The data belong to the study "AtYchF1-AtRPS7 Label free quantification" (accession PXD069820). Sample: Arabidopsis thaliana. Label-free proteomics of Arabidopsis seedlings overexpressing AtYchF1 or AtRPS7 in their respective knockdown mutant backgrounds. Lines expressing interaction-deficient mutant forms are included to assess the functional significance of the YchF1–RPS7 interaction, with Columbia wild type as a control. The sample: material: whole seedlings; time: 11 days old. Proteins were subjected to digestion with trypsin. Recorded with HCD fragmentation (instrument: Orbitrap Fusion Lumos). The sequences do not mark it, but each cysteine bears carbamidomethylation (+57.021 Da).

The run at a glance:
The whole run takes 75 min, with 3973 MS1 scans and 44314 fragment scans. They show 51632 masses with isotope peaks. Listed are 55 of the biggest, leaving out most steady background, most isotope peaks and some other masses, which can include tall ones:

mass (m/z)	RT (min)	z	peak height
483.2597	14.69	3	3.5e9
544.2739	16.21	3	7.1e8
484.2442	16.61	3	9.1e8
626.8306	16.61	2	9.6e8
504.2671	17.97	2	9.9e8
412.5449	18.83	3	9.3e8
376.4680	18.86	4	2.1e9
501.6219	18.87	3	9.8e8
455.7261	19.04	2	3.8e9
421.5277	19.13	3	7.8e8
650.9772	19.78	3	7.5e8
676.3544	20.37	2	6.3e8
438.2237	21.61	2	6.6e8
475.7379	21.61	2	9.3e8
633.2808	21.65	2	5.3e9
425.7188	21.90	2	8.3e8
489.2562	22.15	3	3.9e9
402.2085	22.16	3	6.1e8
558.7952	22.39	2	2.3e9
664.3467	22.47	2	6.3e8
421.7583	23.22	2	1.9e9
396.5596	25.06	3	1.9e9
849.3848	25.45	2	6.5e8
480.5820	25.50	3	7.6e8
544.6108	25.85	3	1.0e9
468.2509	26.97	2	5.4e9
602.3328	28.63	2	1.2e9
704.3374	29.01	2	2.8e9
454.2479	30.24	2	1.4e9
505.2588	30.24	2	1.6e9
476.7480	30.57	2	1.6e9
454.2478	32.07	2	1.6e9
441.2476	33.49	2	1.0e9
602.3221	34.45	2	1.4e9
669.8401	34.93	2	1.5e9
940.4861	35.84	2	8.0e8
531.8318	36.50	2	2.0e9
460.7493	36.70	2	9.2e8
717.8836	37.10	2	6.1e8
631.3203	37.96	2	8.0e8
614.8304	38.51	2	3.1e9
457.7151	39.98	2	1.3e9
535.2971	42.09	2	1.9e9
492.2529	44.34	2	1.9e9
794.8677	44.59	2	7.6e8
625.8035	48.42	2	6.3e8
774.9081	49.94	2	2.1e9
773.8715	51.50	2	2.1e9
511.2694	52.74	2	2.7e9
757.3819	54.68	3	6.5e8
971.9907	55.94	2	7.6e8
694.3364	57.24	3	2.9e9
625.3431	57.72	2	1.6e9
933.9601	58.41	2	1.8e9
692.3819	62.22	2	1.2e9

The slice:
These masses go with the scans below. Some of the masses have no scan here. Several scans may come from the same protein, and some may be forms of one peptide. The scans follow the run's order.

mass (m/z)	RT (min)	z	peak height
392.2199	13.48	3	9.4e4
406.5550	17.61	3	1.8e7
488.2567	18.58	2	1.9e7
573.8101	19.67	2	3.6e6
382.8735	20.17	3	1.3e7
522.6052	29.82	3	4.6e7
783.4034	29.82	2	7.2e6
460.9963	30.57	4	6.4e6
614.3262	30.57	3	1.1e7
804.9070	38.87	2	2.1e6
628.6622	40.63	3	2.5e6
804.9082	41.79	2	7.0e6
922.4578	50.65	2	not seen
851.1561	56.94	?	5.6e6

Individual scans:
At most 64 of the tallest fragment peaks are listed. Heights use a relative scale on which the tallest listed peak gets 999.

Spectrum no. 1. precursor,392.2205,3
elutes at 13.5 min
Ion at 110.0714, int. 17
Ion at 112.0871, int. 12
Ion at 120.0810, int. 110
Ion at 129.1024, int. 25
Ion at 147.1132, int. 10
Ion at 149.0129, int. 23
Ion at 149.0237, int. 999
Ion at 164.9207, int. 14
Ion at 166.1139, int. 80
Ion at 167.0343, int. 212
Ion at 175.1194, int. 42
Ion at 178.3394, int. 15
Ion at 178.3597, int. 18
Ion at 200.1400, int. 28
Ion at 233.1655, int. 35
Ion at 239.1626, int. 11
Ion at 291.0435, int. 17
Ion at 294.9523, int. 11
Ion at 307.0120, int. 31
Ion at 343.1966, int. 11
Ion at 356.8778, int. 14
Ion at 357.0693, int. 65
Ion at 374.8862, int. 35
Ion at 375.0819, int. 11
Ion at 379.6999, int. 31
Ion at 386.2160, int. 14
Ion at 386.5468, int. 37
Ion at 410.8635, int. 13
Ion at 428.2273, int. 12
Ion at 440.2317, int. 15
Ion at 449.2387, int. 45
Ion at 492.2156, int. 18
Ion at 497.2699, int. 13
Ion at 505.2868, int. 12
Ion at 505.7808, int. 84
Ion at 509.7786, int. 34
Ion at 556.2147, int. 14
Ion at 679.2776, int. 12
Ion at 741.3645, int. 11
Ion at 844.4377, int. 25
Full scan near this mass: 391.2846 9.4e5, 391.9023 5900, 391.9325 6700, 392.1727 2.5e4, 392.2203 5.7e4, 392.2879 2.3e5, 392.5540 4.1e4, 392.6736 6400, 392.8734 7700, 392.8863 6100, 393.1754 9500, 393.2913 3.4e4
Interpreted peaks: 175.1194: y(1), 166.1139: y(2)²⁺, 379.6999: y(6)²⁺, 343.1966: y(8)³⁺, 844.4377: b(7), 741.3645: y(6)-NH3, 449.2387: y(7)-NH3²⁺, 505.2868: y(8)-H2O²⁺, 505.7808: y(8)-NH3²⁺, 233.1655: a(2), 386.2160: p-H2O³⁺, 386.5468: p-NH3³⁺, 112.0871: imm(R-NH3), 120.0810: imm(F)
Putative peptide: FIRPQSDRR
Conf.: 90%
From: Large ribosomal subunit protein eL32z (RPL32A, P49211) (or a close relative)

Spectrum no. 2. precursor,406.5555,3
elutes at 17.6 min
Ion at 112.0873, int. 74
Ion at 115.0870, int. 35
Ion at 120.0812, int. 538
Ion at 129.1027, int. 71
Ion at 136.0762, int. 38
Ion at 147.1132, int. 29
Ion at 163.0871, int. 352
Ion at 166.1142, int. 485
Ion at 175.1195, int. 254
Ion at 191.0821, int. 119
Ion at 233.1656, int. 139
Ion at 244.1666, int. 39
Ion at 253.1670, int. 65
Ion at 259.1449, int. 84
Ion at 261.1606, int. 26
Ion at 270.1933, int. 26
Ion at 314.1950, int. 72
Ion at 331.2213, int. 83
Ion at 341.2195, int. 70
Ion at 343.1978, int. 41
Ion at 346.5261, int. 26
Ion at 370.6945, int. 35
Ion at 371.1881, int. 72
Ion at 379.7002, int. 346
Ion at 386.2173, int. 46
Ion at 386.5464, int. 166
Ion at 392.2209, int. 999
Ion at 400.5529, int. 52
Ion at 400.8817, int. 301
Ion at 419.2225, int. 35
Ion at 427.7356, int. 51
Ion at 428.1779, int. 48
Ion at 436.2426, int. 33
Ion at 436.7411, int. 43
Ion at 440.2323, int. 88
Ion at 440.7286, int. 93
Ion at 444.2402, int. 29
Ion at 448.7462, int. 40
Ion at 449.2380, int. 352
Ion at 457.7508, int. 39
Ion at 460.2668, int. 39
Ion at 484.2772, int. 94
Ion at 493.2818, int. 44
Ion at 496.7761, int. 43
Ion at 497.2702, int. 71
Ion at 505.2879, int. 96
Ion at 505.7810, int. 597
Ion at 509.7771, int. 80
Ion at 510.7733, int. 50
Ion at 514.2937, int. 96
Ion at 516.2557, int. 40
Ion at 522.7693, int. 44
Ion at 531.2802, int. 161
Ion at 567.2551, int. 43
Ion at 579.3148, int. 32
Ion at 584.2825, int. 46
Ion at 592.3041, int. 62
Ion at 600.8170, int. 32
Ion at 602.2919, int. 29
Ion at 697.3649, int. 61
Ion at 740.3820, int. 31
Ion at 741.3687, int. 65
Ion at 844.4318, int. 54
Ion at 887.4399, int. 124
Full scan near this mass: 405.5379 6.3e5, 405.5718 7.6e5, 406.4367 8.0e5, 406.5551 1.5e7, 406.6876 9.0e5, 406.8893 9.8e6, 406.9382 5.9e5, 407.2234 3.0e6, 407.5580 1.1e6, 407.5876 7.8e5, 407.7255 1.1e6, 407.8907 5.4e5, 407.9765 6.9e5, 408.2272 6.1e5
Relative to scan 1, this peptide measures about 43.00 Da heavier. Shared peaks include that scan's y(1), y(2)²⁺ and y(6)²⁺. Moved by the same mass: that scan's b(7) to 887.4399.
Interpreted peaks: 175.1195: y(1), 331.2213: y(2), 166.1142: y(2)²⁺, 379.7002: y(6)²⁺, 457.7508: y(7)²⁺, 514.2937: y(8)²⁺, 191.0821: b(1), 460.2668: b(3), 343.1978: b(5)²⁺, 887.4399: b(7), 314.1950: y(2)-NH3, 516.2557: y(4)-NH3, 740.3820: y(6)-H2O, 741.3687: y(6)-NH3, 370.6945: y(6)-H2O²⁺, 371.1881: y(6)-NH3²⁺, 448.7462: y(7)-H2O²⁺, 449.2380: y(7)-NH3²⁺, 505.2879: y(8)-H2O²⁺, 505.7810: y(8)-NH3²⁺, 163.0871: a(1), 400.5529: p-H2O³⁺, 400.8817: p-NH3³⁺, 270.1933: int(IR), 428.1779: int(PQSD), 584.2825: int(PQSDR), 112.0873: imm(R-NH3), 120.0812: imm(F)
Putative peptide: (carb)-FIRPQSDRR
Conf.: 85%
Other contenders: something unlisted (15%)
From: Large ribosomal subunit protein eL32z (RPL32A, P49211) (or a close relative)

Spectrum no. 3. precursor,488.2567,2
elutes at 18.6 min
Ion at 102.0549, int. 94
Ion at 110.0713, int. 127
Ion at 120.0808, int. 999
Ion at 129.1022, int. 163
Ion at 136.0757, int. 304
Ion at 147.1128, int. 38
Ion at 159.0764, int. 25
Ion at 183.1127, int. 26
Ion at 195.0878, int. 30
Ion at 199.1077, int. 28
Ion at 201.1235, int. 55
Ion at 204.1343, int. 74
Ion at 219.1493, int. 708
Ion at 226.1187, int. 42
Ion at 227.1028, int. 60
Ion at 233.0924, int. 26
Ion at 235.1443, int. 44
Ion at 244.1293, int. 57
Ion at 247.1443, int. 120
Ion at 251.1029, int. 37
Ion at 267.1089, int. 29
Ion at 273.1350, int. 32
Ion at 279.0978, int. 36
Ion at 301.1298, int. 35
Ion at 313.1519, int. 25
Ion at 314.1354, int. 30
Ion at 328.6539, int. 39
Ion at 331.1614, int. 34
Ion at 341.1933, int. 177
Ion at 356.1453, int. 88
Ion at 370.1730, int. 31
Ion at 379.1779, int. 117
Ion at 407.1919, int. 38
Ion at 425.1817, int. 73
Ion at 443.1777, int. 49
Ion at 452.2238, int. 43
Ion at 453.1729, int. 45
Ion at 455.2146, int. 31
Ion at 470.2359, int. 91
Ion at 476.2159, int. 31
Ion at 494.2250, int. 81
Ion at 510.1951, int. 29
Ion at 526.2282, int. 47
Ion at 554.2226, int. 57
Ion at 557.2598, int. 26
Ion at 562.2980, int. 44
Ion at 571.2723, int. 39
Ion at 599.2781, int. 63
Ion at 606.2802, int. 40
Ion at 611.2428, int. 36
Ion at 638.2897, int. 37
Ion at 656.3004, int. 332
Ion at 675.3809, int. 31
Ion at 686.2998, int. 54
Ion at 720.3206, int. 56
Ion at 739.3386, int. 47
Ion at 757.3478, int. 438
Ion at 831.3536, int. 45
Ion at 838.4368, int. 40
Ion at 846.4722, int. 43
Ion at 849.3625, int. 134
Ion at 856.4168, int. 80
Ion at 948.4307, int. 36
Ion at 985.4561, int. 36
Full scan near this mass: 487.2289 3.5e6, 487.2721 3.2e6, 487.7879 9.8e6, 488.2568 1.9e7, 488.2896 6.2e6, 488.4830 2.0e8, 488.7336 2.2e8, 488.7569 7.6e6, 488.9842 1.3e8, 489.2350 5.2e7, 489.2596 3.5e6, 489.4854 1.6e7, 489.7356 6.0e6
Interpreted peaks: 147.1128: y(1), 562.2980: y(5), 675.3809: y(6), 838.4368: y(7), 301.1298: b(2), 129.1022: y(1)-H2O, 273.1350: a(2), 110.0713: imm(H), 120.0808: imm(F), 136.0757: imm(Y)
Putative peptide: HYLPNGFK
Conf.: 95%
From: Large ribosomal subunit protein eL32z (RPL32A, P49211) (or a close relative)
Probably mixed in: FVYDKSPEEVTGEEHGK, 4+, precursor 488.48. Ions: 204.1343: y(2), 247.1443: b(2), 341.1933: y(3), 470.2359: y(4), 599.2781: y(5), 656.3004: y(6), 757.3478: y(7), 856.4168: y(8), 985.4561: y(9)

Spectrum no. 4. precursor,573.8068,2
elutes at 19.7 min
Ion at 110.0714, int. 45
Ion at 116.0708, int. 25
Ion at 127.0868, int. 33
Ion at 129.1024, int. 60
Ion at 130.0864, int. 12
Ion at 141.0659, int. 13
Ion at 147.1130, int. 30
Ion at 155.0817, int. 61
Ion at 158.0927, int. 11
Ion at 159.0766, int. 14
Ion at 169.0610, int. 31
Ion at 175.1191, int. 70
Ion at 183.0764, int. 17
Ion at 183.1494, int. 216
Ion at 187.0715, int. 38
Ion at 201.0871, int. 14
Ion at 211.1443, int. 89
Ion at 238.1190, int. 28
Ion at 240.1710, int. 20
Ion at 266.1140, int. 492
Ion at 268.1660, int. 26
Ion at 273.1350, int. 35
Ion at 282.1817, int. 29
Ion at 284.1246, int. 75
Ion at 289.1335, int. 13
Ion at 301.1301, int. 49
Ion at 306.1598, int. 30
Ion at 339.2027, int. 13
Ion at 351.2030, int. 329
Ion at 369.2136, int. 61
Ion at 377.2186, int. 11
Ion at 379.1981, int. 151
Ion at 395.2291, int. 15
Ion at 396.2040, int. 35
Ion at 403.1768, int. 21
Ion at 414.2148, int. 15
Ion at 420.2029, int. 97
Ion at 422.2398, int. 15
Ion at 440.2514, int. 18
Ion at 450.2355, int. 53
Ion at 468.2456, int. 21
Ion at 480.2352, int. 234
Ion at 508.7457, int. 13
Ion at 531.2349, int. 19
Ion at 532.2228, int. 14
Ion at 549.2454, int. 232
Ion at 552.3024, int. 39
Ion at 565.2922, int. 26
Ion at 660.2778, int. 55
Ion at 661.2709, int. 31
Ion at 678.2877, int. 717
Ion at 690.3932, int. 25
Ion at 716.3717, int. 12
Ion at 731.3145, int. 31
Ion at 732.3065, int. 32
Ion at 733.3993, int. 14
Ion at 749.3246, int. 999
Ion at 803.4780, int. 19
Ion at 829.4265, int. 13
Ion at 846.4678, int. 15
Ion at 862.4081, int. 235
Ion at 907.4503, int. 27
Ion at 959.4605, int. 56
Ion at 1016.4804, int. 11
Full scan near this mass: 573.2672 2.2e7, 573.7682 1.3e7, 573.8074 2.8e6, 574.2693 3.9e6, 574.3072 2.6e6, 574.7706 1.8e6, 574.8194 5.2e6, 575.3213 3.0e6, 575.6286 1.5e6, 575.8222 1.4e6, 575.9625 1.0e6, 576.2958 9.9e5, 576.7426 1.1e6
Interpreted peaks: 147.1130: y(1), 733.3993: y(6), 301.1301: b(2), 414.2148: b(3), 129.1024: y(1)-H2O, 130.0864: y(1)-NH3, 716.3717: y(6)-NH3, 396.2040: b(3)-H2O, 273.1350: a(2), 565.2922: p-NH3²⁺, 110.0714: imm(H)
Putative peptide: HYLPNGFK(carb)K
Conf.: 30%
Other contenders: something unlisted (70%)
From: Large ribosomal subunit protein eL32z (RPL32A, P49211) (or a close relative), if the peptide is right

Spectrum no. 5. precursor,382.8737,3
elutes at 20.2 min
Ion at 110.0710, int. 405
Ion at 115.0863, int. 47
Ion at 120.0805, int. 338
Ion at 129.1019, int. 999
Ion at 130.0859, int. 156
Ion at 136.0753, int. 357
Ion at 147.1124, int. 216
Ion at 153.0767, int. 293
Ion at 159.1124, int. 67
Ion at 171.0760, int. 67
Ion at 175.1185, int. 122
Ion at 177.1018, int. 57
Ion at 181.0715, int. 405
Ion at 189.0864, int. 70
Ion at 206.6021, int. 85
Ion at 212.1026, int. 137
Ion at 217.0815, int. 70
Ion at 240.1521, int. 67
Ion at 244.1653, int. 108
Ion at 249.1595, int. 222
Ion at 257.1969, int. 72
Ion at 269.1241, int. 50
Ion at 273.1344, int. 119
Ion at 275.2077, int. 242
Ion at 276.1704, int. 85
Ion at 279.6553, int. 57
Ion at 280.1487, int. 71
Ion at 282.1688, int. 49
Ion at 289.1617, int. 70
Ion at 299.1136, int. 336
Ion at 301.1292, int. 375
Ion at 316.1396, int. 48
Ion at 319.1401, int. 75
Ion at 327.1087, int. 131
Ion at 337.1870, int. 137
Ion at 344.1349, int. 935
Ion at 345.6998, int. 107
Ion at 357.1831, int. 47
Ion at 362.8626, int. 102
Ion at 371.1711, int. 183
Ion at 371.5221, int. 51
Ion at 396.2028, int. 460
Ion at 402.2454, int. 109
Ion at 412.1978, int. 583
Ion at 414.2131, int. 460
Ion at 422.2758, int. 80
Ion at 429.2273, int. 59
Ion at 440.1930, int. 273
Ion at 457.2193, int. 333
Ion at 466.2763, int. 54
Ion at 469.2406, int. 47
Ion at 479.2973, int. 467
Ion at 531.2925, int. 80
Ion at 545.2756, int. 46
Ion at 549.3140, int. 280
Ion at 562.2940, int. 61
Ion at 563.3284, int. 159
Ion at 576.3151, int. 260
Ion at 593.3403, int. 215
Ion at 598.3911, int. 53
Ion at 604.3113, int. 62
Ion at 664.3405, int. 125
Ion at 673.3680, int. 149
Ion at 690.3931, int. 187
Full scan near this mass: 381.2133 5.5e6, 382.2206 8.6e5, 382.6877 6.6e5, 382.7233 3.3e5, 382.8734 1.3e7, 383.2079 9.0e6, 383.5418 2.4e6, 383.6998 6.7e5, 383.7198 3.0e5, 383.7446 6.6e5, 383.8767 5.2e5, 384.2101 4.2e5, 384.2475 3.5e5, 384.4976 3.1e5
Interpreted peaks: 147.1124: y(1), 275.2077: y(2), 422.2758: y(3), 479.2973: y(4), 240.1521: y(4)²⁺, 593.3403: y(5), 690.3931: y(6), 345.6998: y(6)²⁺, 402.2454: y(7)²⁺, 181.0715: b(1), 344.1349: b(2), 457.2193: b(3), 129.1019: y(1)-H2O, 130.0859: y(1)-NH3, 257.1969: y(2)-H2O, 576.3151: y(5)-NH3, 673.3680: y(6)-NH3, 337.1870: y(6)-NH3²⁺, 153.0767: a(1), 316.1396: a(2), 429.2273: a(3), 212.1026: int(PN), 269.1241: int(PNG), 276.1704: int(FK), 319.1401: int(NGF), 110.0710: imm(H), 120.0805: imm(F), 136.0753: imm(Y)
Putative peptide: (carb)-HYLPNGFKK
Conf.: 85%
Other contenders: something unlisted (15%)
From: Large ribosomal subunit protein eL32z (RPL32A, P49211) (or a close relative)

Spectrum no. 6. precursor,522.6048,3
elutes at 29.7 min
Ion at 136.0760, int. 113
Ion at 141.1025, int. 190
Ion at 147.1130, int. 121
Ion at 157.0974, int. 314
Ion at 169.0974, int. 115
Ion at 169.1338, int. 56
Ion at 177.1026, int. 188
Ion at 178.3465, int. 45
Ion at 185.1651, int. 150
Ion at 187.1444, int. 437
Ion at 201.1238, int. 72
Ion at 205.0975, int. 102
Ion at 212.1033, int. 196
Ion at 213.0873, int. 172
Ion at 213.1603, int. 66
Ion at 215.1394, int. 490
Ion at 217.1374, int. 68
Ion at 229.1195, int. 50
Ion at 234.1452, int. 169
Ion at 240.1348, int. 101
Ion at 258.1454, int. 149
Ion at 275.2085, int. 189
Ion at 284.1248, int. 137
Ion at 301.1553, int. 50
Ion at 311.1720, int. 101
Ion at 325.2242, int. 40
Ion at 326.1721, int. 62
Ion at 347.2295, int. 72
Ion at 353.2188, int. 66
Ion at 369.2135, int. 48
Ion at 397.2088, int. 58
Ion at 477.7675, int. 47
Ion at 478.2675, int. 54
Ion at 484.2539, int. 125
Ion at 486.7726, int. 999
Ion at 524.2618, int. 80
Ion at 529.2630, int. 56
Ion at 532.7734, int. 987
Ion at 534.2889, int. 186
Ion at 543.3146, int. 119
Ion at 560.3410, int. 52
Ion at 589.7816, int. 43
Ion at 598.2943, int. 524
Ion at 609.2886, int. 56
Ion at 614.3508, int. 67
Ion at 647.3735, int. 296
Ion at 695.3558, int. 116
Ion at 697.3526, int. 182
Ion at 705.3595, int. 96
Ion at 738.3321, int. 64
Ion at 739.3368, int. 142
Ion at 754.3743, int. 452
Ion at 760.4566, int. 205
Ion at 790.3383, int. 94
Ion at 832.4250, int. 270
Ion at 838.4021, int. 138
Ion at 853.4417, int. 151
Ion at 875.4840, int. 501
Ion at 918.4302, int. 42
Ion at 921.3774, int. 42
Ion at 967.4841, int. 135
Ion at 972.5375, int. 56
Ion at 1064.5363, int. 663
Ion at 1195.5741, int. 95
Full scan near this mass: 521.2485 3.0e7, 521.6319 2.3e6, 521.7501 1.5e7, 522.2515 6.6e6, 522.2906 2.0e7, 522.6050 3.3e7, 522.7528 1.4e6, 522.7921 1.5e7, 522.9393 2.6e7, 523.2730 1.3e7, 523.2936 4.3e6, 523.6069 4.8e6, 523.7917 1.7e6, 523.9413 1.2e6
Interpreted peaks: 147.1130: y(1), 275.2085: y(2), 534.2889: y(5), 697.3526: y(6), 754.3743: y(7), 853.4417: y(8), 967.4841: y(9), 1064.5363: y(10), 532.7734: y(10)²⁺, 1195.5741: y(11), 598.2943: y(11)²⁺, 705.3595: y(13)²⁺, 157.0974: b(2), 258.1454: b(3), 524.2618: y(10)-NH3²⁺, 589.7816: y(11)-NH3²⁺, 240.1348: b(3)-H2O, 353.2188: b(4)-H2O, 695.3558: b(7)-H2O, 187.1444: int(TL-CO), 201.1238: int(VT), 212.1033: int(PN), 215.1394: int(TL), 311.1720: int(PNV), 136.0760: imm(Y)
Putative peptide: GVTLMPNVGYGSDKK
Conf.: 99%
From: Large ribosomal subunit protein eL32z (RPL32A, P49211) (or a close relative)
Probably mixed in: APDLSNVISK, 2+, precursor 522.29. Ions: 169.0974: b(2), 234.1452: y(2), 284.1248: b(3), 347.2295: y(3), 397.2088: b(4), 560.3410: y(5), 647.3735: y(6), 760.4566: y(7), 875.4840: y(8), 972.5375: y(9)

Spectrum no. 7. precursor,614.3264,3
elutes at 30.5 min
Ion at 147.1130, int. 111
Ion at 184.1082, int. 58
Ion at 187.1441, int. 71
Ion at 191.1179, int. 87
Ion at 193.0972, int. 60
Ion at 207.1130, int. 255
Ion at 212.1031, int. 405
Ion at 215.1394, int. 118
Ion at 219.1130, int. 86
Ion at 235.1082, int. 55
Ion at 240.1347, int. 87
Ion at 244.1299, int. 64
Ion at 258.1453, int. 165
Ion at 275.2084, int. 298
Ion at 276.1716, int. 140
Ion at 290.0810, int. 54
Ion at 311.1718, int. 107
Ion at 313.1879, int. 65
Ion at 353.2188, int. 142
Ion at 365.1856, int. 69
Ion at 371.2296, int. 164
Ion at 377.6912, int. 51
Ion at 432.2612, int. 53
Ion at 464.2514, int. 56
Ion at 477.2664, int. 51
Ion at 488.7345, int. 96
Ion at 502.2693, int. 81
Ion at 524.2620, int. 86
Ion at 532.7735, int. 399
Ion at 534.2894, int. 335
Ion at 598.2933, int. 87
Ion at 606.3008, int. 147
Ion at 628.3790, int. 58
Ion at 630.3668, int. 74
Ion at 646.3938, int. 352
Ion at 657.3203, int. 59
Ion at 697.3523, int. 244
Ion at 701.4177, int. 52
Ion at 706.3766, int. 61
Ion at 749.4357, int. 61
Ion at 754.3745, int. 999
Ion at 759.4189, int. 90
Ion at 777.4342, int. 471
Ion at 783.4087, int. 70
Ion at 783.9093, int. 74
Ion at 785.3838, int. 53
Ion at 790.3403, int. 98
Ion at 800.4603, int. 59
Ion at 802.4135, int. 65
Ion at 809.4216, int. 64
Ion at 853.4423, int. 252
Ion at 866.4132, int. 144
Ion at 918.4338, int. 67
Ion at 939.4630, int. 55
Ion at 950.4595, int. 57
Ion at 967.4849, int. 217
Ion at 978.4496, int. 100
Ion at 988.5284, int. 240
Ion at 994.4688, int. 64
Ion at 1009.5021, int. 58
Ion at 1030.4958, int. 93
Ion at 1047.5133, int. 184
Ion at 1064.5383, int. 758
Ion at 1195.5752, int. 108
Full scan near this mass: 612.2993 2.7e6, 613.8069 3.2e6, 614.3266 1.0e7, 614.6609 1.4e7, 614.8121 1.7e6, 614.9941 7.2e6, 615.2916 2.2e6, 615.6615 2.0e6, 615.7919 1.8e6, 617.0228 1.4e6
Against scan 6, this peptide measures about 275.16 Da heavier. Shared peaks include scan 6's y(6), y(7), y(8), y(9), y(10), y(10)²⁺, y(11) and y(11)²⁺. Shifted by that mass: that scan's b(2) to 432.2612 (b(4) here).
Interpreted peaks: 147.1130: y(1), 275.2084: y(2), 477.2664: y(4), 534.2894: y(5), 697.3523: y(6), 754.3745: y(7), 377.6912: y(7)²⁺, 853.4423: y(8), 967.4849: y(9), 1064.5383: y(10), 532.7735: y(10)²⁺, 1195.5752: y(11), 598.2933: y(11)²⁺, 783.4087: y(15)²⁺, 276.1716: b(2), 432.2612: b(4), 646.3938: b(6), 777.4342: b(7), 988.5284: b(9), 950.4595: y(9)-NH3, 1047.5133: y(10)-NH3, 524.2620: y(10)-NH3²⁺, 628.3790: b(6)-H2O, 759.4189: b(7)-H2O, 749.4357: a(7), 184.1082: int(PN-CO), 187.1441: int(TL-CO), 212.1031: int(PN), 215.1394: int(TL), 240.1347: int(GVT-H2O), 244.1299: int(DK), 258.1453: int(GVT), 311.1718: int(PNV), 371.2296: int(GVTL), 783.9093: y(15)²⁺ 13C
Putative peptide: FKGVTLMPNVGYGSDKK
Conf.: 99%
From: Large ribosomal subunit protein eL32z (RPL32A, P49211) (or a close relative)
Probably mixed in: SFQCELVM(ox)AK, 2+, precursor 614.79. Ions: 235.1082: b(2), 365.1856: y(3), 464.2514: y(4), 706.3766: y(6), 866.4132: y(7), 994.4688: y(8)

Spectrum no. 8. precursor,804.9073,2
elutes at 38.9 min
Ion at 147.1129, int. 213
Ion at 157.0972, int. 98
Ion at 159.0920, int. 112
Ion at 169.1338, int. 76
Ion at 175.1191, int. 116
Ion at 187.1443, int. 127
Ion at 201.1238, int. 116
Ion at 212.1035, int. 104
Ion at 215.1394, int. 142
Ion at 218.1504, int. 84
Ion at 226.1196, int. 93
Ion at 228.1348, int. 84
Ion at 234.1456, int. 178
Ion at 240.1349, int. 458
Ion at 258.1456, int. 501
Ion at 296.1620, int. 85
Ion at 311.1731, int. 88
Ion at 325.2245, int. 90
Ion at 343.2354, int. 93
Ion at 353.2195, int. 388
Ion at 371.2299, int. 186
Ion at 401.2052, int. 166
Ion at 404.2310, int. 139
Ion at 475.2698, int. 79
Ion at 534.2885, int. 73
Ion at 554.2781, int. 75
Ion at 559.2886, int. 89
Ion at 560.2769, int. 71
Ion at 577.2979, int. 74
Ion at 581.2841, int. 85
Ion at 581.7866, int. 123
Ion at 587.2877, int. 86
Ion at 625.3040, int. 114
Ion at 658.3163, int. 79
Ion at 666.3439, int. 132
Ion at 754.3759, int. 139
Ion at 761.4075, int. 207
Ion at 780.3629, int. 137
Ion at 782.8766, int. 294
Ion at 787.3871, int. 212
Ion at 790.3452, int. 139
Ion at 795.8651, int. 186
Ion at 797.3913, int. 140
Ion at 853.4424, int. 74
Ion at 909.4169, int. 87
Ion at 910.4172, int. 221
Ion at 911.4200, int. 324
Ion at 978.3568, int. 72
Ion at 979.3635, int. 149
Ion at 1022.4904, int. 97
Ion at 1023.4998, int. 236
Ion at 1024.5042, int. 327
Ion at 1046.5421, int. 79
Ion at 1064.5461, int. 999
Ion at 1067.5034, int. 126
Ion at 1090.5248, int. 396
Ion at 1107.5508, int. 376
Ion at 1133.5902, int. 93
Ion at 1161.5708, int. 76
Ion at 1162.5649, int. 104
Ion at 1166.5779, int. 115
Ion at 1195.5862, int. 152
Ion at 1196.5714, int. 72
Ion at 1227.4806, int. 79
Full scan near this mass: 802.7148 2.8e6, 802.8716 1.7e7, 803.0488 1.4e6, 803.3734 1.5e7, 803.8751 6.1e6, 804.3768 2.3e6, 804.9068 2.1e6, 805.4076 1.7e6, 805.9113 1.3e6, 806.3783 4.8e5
Against scan 6, this peptide measures about 43.01 Da heavier. The peaks in common include scan 6's b(2), b(3) and y(1). Moved by the same mass, divided by the ion's charge: that scan's y(5) to 577.2979, y(7) to 797.3913, y(10) to 1107.5508, y(10)²⁺ to 554.2781.
Interpreted peaks: 147.1129: y(1), 577.2979: y(5), 797.3913: y(7), 1107.5508: y(10), 554.2781: y(10)²⁺, 157.0972: b(2), 258.1456: b(3), 371.2299: b(4), 559.2886: y(5)-H2O, 560.2769: y(5)-NH3, 780.3629: y(7)-NH3, 1090.5248: y(10)-NH3, 240.1349: b(3)-H2O, 353.2195: b(4)-H2O, 343.2354: a(4), 311.1731: int(PNV)
Putative peptide: GVTLMPNVGYGSDK(carb)K
Conf.: 85%
Other contenders: something unlisted (15%)
From: Large ribosomal subunit protein eL32z (RPL32A, P49211) (or a close relative)

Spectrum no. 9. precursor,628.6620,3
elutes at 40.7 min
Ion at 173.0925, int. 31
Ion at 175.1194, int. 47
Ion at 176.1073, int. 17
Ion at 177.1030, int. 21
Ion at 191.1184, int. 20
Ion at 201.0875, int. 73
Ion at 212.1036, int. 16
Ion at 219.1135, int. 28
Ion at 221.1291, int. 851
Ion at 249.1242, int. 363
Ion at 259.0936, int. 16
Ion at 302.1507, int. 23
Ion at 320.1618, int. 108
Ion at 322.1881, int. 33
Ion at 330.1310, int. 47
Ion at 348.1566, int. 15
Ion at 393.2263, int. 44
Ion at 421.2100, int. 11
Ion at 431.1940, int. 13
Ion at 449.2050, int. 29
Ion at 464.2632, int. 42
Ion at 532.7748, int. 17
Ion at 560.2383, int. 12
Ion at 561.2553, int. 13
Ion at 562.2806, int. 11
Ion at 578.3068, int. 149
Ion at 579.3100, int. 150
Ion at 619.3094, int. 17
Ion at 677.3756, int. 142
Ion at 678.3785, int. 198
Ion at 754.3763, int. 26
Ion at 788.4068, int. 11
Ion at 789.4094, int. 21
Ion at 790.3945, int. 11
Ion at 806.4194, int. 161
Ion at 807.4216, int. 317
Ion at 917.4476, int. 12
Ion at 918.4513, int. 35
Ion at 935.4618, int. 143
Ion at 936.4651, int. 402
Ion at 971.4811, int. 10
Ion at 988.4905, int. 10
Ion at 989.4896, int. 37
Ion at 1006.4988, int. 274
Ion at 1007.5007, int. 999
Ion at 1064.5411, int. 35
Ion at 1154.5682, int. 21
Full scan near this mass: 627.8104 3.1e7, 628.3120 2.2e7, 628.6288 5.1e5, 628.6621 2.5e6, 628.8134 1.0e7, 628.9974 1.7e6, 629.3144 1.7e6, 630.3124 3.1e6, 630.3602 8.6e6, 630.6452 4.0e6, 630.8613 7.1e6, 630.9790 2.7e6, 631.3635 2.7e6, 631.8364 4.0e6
Interpreted peaks: nothing assigned
Putative peptide: not identified

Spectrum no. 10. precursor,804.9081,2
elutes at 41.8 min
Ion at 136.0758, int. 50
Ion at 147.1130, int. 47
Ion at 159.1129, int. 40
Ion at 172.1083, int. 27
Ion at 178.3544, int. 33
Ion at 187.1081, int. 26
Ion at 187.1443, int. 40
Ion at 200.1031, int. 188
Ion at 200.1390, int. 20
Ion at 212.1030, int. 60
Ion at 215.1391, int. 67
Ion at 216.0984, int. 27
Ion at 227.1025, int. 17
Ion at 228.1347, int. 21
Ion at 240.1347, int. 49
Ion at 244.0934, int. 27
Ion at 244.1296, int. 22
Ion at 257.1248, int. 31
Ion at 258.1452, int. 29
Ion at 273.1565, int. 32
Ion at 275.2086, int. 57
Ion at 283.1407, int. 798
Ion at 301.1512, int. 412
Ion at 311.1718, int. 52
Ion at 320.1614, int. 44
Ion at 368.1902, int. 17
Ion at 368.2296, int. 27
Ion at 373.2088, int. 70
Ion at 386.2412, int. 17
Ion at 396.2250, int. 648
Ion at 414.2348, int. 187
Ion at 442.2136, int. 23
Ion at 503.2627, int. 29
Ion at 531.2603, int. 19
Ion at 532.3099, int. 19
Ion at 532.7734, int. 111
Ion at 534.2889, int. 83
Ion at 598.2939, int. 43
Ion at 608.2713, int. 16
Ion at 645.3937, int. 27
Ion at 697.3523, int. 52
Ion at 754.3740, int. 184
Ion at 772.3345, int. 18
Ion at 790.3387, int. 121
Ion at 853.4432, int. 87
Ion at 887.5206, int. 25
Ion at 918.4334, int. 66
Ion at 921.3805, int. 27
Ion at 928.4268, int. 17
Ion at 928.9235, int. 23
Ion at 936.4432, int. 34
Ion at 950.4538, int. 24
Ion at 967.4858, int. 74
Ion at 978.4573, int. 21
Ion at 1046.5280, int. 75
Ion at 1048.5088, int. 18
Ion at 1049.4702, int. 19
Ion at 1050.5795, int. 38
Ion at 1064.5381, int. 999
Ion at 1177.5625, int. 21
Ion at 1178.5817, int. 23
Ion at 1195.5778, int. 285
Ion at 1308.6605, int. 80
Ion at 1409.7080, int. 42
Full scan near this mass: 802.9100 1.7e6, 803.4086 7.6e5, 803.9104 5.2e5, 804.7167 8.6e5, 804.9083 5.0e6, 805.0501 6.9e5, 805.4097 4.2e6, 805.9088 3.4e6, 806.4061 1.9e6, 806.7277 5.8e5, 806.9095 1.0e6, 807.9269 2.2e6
Against scan 6, this peptide measures about 43.01 Da heavier. Shared peaks include that scan's y(6), y(7), y(8), y(9), y(10), y(10)²⁺, y(11) and y(11)²⁺. Moved by the same mass: that scan's b(2) to 200.1031, b(3) to 301.1512.
Interpreted peaks: 147.1130: y(1), 275.2086: y(2), 534.2889: y(5), 697.3523: y(6), 754.3740: y(7), 853.4432: y(8), 967.4858: y(9), 1064.5381: y(10), 532.7734: y(10)²⁺, 1195.5778: y(11), 598.2939: y(11)²⁺, 1308.6605: y(12), 1409.7080: y(13), 200.1031: b(2), 301.1512: b(3), 414.2348: b(4), 373.2088: y(3)-NH3, 950.4538: y(9)-NH3, 1046.5280: y(10)-H2O, 1177.5625: y(11)-H2O, 283.1407: b(3)-H2O, 396.2250: b(4)-H2O, 172.1083: a(2), 273.1565: a(3), 386.2412: a(4), 187.1443: int(TL-CO), 212.1030: int(PN), 215.1391: int(TL), 244.1296: int(DK), 311.1718: int(PNV), 320.1614: int(VGY), 368.1902: int(PNVG), 442.2136: int(MPNV), 531.2603: int(PNVGY), 136.0758: imm(Y)
Putative peptide: (carb)-GVTLMPNVGYGSDKK
Conf.: 90%
From: Large ribosomal subunit protein eL32z (RPL32A, P49211) (or a close relative)

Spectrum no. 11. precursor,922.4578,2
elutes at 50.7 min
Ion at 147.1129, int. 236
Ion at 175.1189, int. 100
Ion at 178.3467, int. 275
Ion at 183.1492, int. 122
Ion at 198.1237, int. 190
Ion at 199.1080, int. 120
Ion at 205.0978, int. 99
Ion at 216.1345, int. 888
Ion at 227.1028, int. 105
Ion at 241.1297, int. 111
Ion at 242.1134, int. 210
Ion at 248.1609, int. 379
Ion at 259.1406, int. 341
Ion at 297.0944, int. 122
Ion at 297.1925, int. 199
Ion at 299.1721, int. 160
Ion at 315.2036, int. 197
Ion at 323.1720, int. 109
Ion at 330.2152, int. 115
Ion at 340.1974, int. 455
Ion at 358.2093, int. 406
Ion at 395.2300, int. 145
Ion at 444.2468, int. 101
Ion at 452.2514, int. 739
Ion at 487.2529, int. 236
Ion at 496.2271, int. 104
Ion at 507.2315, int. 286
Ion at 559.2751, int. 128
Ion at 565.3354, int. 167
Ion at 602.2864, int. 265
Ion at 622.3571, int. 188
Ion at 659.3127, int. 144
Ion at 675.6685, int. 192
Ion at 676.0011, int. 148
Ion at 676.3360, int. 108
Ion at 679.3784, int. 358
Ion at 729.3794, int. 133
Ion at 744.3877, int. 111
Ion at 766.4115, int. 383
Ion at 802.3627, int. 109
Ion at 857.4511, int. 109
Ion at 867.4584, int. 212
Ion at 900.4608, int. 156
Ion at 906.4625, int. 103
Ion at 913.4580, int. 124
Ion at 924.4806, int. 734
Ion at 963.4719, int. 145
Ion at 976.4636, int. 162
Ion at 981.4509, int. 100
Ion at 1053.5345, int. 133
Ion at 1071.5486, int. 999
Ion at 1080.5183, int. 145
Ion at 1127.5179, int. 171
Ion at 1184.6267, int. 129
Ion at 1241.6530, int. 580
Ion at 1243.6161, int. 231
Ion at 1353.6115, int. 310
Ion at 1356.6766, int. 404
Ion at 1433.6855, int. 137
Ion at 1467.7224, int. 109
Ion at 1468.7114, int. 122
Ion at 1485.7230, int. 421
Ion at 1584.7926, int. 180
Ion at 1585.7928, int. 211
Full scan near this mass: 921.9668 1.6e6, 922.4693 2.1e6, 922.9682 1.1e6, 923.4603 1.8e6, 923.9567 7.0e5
Interpreted peaks: nothing assigned
Putative peptide: no peptide assigned

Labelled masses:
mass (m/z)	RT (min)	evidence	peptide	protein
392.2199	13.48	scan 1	FIRPQSDRR	RPL32A (or a close relative)
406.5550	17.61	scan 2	(carb)-FIRPQSDRR	RPL32A (or a close relative)
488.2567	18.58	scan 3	HYLPNGFK	RPL32A (or a close relative)
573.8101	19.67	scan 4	HYLPNGFK(carb)K (only a guess)	RPL32A (or a close relative), if the peptide is right
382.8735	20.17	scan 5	(carb)-HYLPNGFKK	RPL32A (or a close relative)
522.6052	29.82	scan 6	GVTLMPNVGYGSDKK	RPL32A (or a close relative)
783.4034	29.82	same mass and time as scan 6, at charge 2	GVTLMPNVGYGSDKK	RPL32A (or a close relative)
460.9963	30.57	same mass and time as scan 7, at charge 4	FKGVTLMPNVGYGSDKK	RPL32A (or a close relative)
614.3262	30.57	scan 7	FKGVTLMPNVGYGSDKK	RPL32A (or a close relative)
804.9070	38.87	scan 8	GVTLMPNVGYGSDK(carb)K	RPL32A (or a close relative)
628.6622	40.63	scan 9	unknown	-
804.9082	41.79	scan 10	(carb)-GVTLMPNVGYGSDKK	RPL32A (or a close relative)
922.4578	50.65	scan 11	unknown	-
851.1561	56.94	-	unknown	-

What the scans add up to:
- Scans 1, 2, 3, 5, 6, 7, 8 and 10: 5 peptides of Large ribosomal subunit protein eL32z (RPL32A, P49211). These scans cover residues 18-26, 47-63 and 66-74 of its 133 residues. Each could also come from a close relative. Scan 4 may belong here too.